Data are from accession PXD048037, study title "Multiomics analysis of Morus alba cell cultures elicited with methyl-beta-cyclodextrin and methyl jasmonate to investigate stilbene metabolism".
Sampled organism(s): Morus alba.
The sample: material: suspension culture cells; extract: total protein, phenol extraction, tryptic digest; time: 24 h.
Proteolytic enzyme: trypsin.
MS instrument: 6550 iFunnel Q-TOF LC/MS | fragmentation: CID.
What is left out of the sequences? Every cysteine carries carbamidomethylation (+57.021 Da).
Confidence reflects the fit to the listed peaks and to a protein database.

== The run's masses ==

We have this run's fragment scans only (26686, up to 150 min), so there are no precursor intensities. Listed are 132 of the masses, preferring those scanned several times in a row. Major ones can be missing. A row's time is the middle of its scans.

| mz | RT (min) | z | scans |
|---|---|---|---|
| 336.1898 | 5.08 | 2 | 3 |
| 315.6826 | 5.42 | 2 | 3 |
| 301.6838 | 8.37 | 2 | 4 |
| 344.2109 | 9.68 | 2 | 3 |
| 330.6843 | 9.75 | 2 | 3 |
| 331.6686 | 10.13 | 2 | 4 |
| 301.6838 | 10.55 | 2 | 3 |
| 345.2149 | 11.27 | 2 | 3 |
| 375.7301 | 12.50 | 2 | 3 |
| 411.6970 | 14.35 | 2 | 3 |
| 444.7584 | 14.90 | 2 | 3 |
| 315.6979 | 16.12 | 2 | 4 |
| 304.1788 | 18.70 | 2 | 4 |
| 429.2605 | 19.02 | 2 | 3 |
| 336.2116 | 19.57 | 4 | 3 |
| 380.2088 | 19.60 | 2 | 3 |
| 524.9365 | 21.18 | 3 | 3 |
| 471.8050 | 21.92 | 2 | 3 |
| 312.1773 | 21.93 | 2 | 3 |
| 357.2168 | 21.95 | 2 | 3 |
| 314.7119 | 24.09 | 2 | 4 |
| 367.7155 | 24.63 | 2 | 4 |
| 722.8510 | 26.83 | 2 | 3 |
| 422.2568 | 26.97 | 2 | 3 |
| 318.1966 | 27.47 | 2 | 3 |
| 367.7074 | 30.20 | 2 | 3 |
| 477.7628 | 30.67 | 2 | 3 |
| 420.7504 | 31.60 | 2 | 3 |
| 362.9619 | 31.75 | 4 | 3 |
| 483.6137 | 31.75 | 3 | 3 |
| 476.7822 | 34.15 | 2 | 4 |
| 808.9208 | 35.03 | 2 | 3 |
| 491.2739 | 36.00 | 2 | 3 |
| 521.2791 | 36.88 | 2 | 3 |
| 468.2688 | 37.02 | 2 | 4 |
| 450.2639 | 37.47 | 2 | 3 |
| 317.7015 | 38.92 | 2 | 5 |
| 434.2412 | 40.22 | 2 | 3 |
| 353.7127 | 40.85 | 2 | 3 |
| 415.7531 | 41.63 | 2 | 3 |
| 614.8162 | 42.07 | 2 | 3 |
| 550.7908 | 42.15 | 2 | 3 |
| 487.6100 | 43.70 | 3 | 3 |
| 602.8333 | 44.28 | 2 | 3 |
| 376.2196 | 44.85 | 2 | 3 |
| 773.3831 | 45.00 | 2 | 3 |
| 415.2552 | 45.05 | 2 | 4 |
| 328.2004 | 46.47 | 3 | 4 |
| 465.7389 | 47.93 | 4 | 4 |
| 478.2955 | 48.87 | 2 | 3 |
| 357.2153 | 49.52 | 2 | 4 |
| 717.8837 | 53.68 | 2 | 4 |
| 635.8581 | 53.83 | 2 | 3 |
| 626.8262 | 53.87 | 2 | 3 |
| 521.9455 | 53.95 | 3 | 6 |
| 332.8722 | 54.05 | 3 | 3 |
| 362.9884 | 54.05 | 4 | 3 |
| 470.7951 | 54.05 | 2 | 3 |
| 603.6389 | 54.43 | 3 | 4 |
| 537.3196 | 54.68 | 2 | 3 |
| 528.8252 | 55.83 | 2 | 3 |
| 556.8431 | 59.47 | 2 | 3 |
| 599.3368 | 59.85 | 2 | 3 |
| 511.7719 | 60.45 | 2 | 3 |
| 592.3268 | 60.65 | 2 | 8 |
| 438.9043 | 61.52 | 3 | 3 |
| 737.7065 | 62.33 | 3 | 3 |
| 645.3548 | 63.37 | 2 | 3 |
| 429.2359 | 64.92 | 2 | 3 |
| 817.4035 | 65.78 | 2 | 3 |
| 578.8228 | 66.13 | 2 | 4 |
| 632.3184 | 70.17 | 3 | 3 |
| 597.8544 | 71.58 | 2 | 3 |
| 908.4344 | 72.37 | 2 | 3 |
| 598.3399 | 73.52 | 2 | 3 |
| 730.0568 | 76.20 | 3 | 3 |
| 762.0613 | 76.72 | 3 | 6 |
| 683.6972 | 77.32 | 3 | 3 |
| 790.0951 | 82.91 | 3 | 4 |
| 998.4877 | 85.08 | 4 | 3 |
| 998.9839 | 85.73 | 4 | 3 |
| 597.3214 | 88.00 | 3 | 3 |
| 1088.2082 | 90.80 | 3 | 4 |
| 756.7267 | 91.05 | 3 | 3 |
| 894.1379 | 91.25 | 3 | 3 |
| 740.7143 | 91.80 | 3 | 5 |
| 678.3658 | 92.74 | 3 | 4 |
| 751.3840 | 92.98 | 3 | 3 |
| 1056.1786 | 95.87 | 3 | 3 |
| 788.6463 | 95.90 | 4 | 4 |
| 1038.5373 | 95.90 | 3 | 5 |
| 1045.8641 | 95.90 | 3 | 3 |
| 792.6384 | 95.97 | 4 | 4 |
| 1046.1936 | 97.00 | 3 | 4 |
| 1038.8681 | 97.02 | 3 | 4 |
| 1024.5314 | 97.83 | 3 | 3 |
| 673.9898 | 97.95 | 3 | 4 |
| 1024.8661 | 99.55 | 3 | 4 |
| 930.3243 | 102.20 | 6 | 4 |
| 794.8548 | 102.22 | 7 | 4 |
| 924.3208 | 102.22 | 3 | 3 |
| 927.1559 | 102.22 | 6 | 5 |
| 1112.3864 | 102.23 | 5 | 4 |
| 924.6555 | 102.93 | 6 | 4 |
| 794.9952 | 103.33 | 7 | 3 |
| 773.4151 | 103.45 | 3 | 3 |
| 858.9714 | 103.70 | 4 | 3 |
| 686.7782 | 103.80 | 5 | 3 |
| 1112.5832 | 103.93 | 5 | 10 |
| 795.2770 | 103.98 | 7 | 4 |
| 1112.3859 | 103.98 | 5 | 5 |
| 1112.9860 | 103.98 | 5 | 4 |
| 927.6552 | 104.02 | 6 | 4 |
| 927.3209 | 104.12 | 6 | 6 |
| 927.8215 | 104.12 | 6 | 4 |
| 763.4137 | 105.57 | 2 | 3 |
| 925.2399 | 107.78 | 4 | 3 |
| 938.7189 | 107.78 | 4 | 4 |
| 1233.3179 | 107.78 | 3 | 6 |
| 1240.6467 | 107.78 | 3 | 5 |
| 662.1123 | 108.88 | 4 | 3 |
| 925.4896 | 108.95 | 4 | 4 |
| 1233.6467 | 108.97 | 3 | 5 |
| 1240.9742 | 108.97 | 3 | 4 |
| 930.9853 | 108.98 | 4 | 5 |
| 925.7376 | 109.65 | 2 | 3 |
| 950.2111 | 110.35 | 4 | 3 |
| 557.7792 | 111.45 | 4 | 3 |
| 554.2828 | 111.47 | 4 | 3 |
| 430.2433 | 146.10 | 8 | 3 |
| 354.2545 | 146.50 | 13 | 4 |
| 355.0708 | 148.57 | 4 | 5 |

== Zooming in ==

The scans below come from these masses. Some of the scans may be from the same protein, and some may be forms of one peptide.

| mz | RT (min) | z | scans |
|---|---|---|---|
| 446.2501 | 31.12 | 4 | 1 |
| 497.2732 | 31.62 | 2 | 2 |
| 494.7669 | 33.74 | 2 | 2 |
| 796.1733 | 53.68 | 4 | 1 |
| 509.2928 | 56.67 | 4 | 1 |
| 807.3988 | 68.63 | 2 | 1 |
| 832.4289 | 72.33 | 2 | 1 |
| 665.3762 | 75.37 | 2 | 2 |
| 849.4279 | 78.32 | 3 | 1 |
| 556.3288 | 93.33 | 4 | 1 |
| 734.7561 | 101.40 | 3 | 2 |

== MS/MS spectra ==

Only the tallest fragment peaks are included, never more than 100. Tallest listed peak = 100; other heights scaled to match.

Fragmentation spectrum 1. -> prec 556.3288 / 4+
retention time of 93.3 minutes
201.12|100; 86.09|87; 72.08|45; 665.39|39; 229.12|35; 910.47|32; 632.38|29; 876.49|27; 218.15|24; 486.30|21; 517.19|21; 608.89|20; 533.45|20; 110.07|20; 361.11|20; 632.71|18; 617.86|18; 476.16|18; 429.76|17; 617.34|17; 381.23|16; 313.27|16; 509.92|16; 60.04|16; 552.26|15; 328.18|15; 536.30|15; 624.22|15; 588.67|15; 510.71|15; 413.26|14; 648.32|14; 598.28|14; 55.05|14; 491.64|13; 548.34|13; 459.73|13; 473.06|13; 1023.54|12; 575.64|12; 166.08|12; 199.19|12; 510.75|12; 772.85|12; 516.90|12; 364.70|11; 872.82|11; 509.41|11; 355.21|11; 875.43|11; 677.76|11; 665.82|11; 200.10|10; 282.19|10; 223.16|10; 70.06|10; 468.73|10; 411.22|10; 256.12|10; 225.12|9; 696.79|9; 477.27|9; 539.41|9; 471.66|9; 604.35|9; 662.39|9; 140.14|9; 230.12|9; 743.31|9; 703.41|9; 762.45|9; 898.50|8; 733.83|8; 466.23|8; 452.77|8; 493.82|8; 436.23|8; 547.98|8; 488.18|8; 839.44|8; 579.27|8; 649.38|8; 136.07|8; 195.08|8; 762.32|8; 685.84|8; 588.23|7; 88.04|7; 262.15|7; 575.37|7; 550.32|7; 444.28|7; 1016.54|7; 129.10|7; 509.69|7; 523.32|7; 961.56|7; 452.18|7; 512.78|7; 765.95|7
Assignments: 218.15: y(2), 355.21: y(3), 598.28: y(5), 200.10: y(5)³⁺, 839.44: y(7), 910.47: y(8), 1023.54: y(9), 617.34: y(11)²⁺, 765.95: y(14)²⁺, 665.39: y(19)³⁺, 229.12: b(2), 328.18: b(3), 876.49: b(9), 129.10: y(1)-H2O, 411.22: y(7)-H2O²⁺, 201.12: a(2), 523.32: int PLLAQ, 70.06: P immonium, 72.08: V immonium, 86.09: L/I immonium, 110.07: H immonium
Top candidate: DLVLGHGALIPLLAQLNEHAK
How sure: good
Competing matches: none close

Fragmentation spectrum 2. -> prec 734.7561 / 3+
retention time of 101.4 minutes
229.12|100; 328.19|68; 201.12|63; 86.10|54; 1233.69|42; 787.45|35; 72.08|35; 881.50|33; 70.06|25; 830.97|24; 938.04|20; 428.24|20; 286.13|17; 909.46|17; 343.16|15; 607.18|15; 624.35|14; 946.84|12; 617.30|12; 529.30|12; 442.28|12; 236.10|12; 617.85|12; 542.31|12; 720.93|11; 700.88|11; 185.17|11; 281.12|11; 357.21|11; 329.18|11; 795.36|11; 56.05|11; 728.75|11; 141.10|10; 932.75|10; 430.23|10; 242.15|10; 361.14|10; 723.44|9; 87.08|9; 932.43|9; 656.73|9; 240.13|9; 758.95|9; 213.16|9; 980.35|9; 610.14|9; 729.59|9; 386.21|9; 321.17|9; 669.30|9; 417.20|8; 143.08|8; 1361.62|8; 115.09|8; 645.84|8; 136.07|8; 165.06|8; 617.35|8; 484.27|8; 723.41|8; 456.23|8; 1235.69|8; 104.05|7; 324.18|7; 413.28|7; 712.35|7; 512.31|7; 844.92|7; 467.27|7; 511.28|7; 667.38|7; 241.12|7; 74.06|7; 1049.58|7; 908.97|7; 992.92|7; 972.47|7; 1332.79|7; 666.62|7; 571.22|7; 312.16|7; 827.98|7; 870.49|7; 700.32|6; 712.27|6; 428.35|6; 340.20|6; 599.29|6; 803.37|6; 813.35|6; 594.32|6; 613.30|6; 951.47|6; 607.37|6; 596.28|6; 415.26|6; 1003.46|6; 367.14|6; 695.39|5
Assignments: 74.06: y(1)²⁺, 1233.69: y(11), 617.35: y(11)²⁺, 723.41: y(13)²⁺, 758.95: y(14)²⁺, 787.45: y(15)²⁺, 830.97: y(16)²⁺, 881.50: y(17)²⁺, 938.04: y(18)²⁺, 229.12: b(2), 328.19: b(3), 542.31: b(5), 870.49: b(9), 201.12: a(2), 728.75: parent-H2O³⁺, 329.18: int SGAL, 70.06: P immonium, 72.08: V immonium, 86.10: L/I immonium, 617.85: y(11)²⁺ isotope
Top candidate: DLVLTSGALVPLLAQLNEHAK
How sure: firm
Competing matches: none close

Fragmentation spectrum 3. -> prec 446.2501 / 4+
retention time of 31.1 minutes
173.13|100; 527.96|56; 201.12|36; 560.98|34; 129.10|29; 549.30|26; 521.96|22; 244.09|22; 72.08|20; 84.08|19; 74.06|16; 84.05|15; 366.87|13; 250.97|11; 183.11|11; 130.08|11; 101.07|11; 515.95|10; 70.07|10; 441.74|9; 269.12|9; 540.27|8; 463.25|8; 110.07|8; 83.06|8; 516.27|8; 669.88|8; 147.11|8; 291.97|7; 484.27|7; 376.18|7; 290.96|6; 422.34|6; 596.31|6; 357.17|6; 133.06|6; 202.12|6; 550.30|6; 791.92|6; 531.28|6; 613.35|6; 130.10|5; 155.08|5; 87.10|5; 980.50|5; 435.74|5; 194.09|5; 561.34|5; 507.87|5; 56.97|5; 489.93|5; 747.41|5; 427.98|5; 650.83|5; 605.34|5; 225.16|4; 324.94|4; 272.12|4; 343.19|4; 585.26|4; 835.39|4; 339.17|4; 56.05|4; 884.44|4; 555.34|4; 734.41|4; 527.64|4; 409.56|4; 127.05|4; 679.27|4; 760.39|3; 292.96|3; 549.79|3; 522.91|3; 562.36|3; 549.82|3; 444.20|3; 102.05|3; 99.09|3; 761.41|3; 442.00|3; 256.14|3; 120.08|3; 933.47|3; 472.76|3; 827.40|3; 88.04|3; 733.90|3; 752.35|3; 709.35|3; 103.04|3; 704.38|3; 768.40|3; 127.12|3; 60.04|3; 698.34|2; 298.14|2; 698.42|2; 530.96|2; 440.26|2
Assignments: 147.11: y(1), 74.06: y(1)²⁺, 698.42: y(6), 549.30: y(11)²⁺, 613.35: y(12)²⁺, 669.88: y(13)²⁺, 527.96: y(15)³⁺, 560.98: y(16)³⁺, 201.12: b(2), 444.20: b(4), 343.19: b(6)²⁺, 129.10: y(1)-H2O, 130.08: y(1)-NH3, 463.25: y(9)-H2O²⁺, 183.11: b(2)-H2O, 298.14: b(3)-H2O, 540.27: b(5)-NH3, 760.39: b(15)-NH3²⁺, 173.13: a(2), 441.74: parent-H2O⁴⁺, 442.00: parent-NH3⁴⁺, 155.08: int PG, 244.09: int DQ, 357.17: int DQL, 60.04: S immonium, 70.07: P immonium, 72.08: V immonium, 84.05: Q-NH3 immonium, 84.08: K-NH3 immonium, 88.04: D immonium, 101.07: Q immonium, 110.07: H immonium
Top candidate: TVDQLKPGTSGHTLTVK
How sure: good
Competing matches: none close

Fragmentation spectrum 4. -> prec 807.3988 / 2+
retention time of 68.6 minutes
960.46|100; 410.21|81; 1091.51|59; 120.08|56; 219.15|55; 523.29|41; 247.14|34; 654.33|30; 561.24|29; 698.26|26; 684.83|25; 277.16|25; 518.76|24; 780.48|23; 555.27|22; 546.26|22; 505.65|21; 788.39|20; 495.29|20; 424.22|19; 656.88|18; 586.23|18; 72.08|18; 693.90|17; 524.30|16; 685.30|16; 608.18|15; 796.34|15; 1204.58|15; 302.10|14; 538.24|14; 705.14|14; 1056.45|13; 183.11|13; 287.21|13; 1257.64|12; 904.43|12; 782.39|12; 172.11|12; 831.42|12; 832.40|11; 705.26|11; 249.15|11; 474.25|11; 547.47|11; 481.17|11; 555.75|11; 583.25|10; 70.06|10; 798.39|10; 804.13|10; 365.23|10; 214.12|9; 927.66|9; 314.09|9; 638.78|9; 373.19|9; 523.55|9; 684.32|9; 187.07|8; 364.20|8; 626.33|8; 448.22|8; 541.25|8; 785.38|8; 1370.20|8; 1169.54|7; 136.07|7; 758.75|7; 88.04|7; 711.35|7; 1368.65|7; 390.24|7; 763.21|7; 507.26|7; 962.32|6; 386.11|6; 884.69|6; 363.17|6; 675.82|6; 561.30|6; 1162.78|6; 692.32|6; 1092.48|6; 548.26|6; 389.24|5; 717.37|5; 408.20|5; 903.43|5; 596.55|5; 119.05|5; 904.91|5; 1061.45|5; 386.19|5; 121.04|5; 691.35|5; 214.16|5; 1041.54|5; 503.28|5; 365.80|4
Assignments: 389.24: y(3), 503.28: y(4), 717.37: y(6), 832.40: y(7), 903.43: y(8), 960.46: y(9), 1091.51: y(10), 546.26: y(10)²⁺, 1204.58: y(11), 684.32: y(12)²⁺, 247.14: b(2), 410.21: b(3), 523.29: b(4), 654.33: b(5), 711.35: b(6), 782.39: b(7), 675.82: y(12)-NH3²⁺, 219.15: a(2), 626.33: a(5), 798.39: parent-H2O²⁺, 187.07: int AD, 214.12: int VN, 277.16: int YL, 302.10: int ADD, 373.19: int LMGA, 507.26: int VYLM, 72.08: V immonium, 88.04: D immonium, 120.08: F immonium, 136.07: Y immonium
Top candidate: FVYLMGADDVNLEK
How sure: firm
Competing matches: none close

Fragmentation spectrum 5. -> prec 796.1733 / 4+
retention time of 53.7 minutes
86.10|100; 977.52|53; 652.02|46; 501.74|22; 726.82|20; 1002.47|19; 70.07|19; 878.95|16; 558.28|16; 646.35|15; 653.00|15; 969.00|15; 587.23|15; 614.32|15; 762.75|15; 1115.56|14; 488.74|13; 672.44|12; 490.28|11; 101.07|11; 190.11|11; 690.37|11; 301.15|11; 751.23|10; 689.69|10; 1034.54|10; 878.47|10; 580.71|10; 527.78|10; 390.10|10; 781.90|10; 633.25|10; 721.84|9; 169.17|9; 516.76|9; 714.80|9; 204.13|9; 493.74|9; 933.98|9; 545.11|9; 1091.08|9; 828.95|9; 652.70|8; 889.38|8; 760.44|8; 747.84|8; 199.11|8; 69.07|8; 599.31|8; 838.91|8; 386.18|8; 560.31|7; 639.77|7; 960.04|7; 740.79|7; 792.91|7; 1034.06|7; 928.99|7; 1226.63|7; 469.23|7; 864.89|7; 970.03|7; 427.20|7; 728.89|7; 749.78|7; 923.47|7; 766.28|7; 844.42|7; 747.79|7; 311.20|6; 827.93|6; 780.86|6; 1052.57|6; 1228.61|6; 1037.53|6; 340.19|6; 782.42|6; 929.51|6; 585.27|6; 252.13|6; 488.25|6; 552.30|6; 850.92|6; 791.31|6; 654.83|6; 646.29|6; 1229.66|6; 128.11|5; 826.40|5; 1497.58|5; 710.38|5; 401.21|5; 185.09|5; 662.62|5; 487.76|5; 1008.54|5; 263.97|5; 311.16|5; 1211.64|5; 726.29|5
Assignments: 204.13: y(2), 560.31: y(6), 1226.63: y(13), 827.93: y(17)²⁺, 552.30: y(17)³⁺, 878.47: y(18)²⁺, 928.99: y(19)²⁺, 977.52: y(20)²⁺, 652.02: y(20)³⁺, 1034.06: y(21)²⁺, 1008.54: y(30)³⁺, 889.38: b(9), 1002.47: b(10), 501.74: b(10)²⁺, 1115.56: b(11), 558.28: b(11)²⁺, 1091.08: b(21)²⁺, 969.00: y(20)-NH3²⁺, 654.83: b(13)-NH3²⁺, 70.07: P immonium, 86.10: L/I immonium
Top candidate: SAEEKTEGGILLPTTAQTKPQGGEVVAVGEGK
How sure: good
Competing matches: none close

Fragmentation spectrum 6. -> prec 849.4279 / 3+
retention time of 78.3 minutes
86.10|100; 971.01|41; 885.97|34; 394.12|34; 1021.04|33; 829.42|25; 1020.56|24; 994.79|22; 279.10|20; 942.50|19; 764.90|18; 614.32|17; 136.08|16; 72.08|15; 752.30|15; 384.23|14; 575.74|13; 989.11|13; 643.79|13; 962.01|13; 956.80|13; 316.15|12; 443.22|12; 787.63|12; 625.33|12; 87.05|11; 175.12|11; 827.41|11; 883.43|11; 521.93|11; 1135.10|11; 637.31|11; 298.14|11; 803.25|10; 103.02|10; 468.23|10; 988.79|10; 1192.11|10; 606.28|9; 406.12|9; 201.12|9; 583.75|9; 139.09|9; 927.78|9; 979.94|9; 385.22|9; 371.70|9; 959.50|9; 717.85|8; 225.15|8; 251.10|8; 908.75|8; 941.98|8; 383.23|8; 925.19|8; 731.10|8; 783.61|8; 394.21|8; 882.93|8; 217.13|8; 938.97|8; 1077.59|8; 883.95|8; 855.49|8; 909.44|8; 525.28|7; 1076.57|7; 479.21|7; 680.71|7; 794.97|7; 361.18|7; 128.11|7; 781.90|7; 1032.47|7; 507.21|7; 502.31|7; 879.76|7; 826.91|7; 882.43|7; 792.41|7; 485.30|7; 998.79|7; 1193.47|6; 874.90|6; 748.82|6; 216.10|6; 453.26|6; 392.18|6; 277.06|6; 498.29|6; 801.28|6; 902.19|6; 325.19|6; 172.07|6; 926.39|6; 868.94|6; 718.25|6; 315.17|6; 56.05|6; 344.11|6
Assignments: 175.12: y(1), 614.32: y(5), 855.49: y(7), 764.90: y(13)²⁺, 829.42: y(14)²⁺, 885.97: y(15)²⁺, 942.50: y(16)²⁺, 971.01: y(17)²⁺, 1020.56: y(18)²⁺, 1192.11: y(21)²⁺, 279.10: b(2), 394.12: b(3), 507.21: b(4), 606.28: b(5), 962.01: y(17)-H2O²⁺, 251.10: a(2), 479.21: a(4), 325.19: int PLN, 485.30: int KDLK, 72.08: V immonium, 86.10: L/I immonium, 87.05: N immonium, 136.08: Y immonium
Top candidate: YDDIVGILETDDVKDLKPLNDR
How sure: good
Competing matches: none close

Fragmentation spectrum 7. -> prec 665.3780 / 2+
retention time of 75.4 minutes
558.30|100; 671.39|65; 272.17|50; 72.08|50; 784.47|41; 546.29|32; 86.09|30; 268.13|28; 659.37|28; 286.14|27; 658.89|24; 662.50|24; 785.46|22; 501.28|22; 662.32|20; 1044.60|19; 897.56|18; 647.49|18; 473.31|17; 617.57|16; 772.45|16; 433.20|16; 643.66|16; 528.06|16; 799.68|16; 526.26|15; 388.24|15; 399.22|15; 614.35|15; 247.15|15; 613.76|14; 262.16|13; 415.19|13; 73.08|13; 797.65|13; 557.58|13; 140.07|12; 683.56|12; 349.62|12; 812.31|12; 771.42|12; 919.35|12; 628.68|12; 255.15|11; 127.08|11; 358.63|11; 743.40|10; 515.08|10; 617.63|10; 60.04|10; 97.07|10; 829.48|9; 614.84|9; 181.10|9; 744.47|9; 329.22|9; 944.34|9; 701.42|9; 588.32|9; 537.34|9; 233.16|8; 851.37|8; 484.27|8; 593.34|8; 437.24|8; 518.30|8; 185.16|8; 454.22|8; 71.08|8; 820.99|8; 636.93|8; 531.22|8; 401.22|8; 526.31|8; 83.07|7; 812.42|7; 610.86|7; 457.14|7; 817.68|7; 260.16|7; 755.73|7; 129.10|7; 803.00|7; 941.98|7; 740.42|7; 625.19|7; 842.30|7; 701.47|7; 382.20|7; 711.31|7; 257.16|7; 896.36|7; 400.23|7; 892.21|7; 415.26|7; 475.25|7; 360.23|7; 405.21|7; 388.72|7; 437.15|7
Assignments: 272.17: y(2), 400.23: y(3), 501.28: y(4), 558.30: y(5), 671.39: y(6), 784.47: y(7), 897.56: y(8), 1044.60: y(9), 286.14: b(3), 433.20: b(4), 546.29: b(5), 659.37: b(6), 772.45: b(7), 829.48: b(8), 255.15: y(2)-NH3, 405.21: a(4), 518.30: a(5), 744.47: a(7), 360.23: int VFL, 473.31: int VFLL, 475.25: int DVFL, 72.08: V immonium, 86.09: L/I immonium
Top candidate: ADVFLLIGTQPR
How sure: firm
Competing matches: none close

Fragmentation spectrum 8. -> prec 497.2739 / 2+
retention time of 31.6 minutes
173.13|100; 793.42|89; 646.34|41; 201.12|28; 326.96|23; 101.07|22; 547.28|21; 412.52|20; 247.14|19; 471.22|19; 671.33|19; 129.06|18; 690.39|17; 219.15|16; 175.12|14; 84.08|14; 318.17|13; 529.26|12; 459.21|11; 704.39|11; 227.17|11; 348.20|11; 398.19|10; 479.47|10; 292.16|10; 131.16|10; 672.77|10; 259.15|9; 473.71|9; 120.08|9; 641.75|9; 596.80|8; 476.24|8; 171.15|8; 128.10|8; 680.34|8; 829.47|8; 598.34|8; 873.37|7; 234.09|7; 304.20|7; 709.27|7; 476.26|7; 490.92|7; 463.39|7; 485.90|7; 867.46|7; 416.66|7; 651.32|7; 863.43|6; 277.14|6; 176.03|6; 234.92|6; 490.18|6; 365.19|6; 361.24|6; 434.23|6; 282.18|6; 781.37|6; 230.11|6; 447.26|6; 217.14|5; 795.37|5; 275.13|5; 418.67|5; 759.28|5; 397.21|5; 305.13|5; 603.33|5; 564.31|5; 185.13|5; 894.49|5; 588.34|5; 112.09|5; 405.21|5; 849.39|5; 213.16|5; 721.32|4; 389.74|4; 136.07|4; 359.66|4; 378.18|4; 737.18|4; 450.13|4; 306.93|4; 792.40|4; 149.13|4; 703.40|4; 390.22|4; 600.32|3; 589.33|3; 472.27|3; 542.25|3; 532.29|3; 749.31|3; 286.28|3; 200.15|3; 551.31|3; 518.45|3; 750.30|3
Assignments: 175.12: y(1), 405.21: y(3), 476.24: y(4), 547.28: y(5), 646.34: y(6), 793.42: y(7), 397.21: y(7)²⁺, 201.12: b(2), 348.20: b(3), 447.26: b(4), 589.33: b(6), 690.39: b(7), 459.21: y(4)-NH3, 230.11: y(4)-NH3²⁺, 529.26: y(5)-H2O, 173.13: a(2)
Top candidate: TVFVAATER
How sure: firm
Competing matches: none close

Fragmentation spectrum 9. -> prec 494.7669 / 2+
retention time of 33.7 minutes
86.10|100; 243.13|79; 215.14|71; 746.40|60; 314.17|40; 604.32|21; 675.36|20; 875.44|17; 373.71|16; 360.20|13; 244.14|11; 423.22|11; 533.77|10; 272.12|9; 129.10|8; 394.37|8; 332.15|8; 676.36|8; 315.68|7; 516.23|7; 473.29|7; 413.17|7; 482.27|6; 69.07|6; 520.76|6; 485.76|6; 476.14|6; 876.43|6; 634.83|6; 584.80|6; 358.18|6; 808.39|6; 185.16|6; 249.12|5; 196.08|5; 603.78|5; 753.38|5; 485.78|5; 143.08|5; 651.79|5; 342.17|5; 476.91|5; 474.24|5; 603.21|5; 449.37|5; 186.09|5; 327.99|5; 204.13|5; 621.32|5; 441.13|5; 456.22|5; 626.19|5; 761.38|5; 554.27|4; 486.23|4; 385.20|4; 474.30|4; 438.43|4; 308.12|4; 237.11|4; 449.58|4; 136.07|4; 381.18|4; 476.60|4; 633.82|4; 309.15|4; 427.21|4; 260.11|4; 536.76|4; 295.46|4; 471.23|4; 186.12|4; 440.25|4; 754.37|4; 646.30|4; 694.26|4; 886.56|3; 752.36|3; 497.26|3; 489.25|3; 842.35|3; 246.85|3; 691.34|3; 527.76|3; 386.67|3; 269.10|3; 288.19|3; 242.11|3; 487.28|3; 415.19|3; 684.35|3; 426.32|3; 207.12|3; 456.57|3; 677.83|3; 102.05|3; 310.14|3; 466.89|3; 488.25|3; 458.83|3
Assignments: 360.20: y(3), 473.29: y(4), 604.32: y(5), 675.36: y(6), 746.40: y(7), 373.71: y(7)²⁺, 875.44: y(8), 243.13: b(2), 314.17: b(3), 385.20: b(4), 215.14: a(2), 485.76: parent-H2O²⁺, 143.08: int AA, 186.09: int NA, 272.12: int EAA, 86.10: L/I immonium
Top candidate: IEAAMINAR
How sure: firm
Competing matches: none close

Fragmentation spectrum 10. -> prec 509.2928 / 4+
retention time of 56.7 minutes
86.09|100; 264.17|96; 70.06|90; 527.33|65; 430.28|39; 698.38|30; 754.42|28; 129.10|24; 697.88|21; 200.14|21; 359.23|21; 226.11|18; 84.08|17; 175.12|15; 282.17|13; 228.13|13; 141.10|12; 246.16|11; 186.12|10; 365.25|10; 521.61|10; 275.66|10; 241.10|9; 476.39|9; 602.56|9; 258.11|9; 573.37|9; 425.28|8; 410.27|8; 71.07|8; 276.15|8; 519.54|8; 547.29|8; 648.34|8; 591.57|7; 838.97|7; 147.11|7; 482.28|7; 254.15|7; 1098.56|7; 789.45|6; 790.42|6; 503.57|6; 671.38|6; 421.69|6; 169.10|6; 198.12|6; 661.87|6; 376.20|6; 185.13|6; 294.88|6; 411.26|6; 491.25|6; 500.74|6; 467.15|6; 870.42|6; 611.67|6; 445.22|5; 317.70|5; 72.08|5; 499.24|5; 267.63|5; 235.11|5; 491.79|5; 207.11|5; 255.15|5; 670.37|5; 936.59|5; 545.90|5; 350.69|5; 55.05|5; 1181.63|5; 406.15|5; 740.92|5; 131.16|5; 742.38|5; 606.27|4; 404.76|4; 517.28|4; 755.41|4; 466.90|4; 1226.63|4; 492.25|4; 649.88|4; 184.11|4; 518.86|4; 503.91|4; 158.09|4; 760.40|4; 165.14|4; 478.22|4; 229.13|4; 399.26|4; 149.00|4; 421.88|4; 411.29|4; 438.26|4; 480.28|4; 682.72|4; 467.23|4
Assignments: 175.12: y(1), 246.16: y(2), 359.23: y(3), 430.28: y(4), 527.33: y(5), 264.17: y(5)²⁺, 404.76: y(8)²⁺, 936.59: y(9), 186.12: b(2), 742.38: b(7), 1098.56: b(10), 1226.63: b(11), 697.88: b(13)²⁺, 754.42: b(14)²⁺, 229.13: y(2)-NH3, 755.41: y(14)-NH3²⁺, 169.10: b(2)-NH3, 491.25: b(5)-NH3, 185.13: int AL, 207.11: int SF-CO, 235.11: int SF, 258.11: int EQ, 70.06: P immonium, 72.08: V immonium, 86.09: L/I immonium, 71.07: P immonium isotope, 698.38: b(13)²⁺ isotope
Top candidate: GKPQPSFEQVKPALPALAR
How sure: firm
Competing matches: none close

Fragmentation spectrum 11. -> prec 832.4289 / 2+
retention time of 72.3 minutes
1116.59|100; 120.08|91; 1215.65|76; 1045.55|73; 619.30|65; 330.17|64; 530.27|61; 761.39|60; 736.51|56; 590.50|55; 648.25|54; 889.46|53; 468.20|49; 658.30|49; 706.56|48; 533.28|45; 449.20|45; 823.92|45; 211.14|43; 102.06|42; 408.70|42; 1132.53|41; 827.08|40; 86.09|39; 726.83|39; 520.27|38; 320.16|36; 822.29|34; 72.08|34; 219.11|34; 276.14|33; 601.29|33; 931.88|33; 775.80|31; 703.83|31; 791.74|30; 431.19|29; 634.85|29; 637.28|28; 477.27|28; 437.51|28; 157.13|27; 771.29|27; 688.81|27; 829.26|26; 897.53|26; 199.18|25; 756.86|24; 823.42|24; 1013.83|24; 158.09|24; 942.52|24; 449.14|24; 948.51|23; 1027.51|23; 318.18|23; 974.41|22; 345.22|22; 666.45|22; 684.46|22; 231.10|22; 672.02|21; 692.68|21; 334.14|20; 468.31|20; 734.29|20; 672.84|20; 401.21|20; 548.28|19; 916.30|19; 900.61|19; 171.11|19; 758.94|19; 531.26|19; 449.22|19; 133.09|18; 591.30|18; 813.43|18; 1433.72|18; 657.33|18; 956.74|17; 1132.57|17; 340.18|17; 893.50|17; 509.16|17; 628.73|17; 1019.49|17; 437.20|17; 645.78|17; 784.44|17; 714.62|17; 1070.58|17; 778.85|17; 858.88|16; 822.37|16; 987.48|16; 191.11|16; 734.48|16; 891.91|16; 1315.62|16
Assignments: 533.28: y(5), 761.39: y(7), 889.46: y(8), 1045.55: y(10), 1116.59: y(11), 1215.65: y(12), 672.84: y(13)²⁺, 219.11: b(2), 320.16: b(3), 449.20: b(4), 548.28: b(5), 619.30: b(6), 431.19: b(4)-H2O, 601.29: b(6)-H2O, 191.11: a(2), 520.27: a(5), 823.42: parent-H2O²⁺, 823.92: parent-NH3²⁺, 72.08: V immonium, 102.06: E immonium, 120.08: F immonium
Top candidate: FATEVAGVQDLGMLGR
How sure: firm
Competing matches: none close

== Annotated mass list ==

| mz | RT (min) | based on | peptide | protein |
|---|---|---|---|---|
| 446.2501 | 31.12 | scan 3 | TVDQLKPGTSGHTLTVK | Single-stranded DNA binding protein Ssb-like OB fold domain-containing protein (W9RPM9) |
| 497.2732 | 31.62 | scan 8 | TVFVAATER | Proteasome subunit beta (W9QSD8) |
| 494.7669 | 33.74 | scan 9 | IEAAMINAR | NADH dehydrogenase [ubiquinone] iron-sulfur protein 1 (W9RU22) |
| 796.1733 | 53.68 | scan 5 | SAEEKTEGGILLPTTAQTKPQGGEVVAVGEGK | 20 kDa chaperonin, chloroplastic (W9R4V1) |
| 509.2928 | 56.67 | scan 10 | GKPQPSFEQVKPALPALAR | Importin subunit alpha (W9R5N1) |
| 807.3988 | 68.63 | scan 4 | FVYLMGADDVNLEK | NADH dehydrogenase [ubiquinone] iron-sulfur protein 1 (W9RU22) |
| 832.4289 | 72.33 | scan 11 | FATEVAGVQDLGMLGR | NADH dehydrogenase [ubiquinone] iron-sulfur protein 1 (W9RU22) |
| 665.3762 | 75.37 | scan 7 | ADVFLLIGTQPR | NADH dehydrogenase [ubiquinone] iron-sulfur protein 1 (W9RU22) |
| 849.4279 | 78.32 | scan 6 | YDDIVGILETDDVKDLKPLNDR | 20 kDa chaperonin, chloroplastic (W9R4V1) |
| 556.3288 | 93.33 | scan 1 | DLVLGHGALIPLLAQLNEHAK | a variant or close relative of Importin subunit alpha (W9R5N1) |
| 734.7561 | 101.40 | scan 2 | DLVLTSGALVPLLAQLNEHAK | Importin subunit alpha (W9R5N1) |

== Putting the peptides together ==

- Scans 1, 2 and 10: 3 peptides of Importin subunit alpha (L484_006217, W9R5N1, Morus notabilis) or of its close relatives.
- Scans 4, 7, 9 and 11: 4 peptides of NADH dehydrogenase [ubiquinone] iron-sulfur protein 1 (L484_004948, W9RU22, Morus notabilis). These scans cover residues 231-246, 441-461 and 584-597 of its 749 residues.
- Scans 5 and 6: 2 peptides of 20 kDa chaperonin, chloroplastic (L484_004086, W9R4V1, Morus notabilis). These scans cover residues 77-108 and 147-168 of its 255 residues.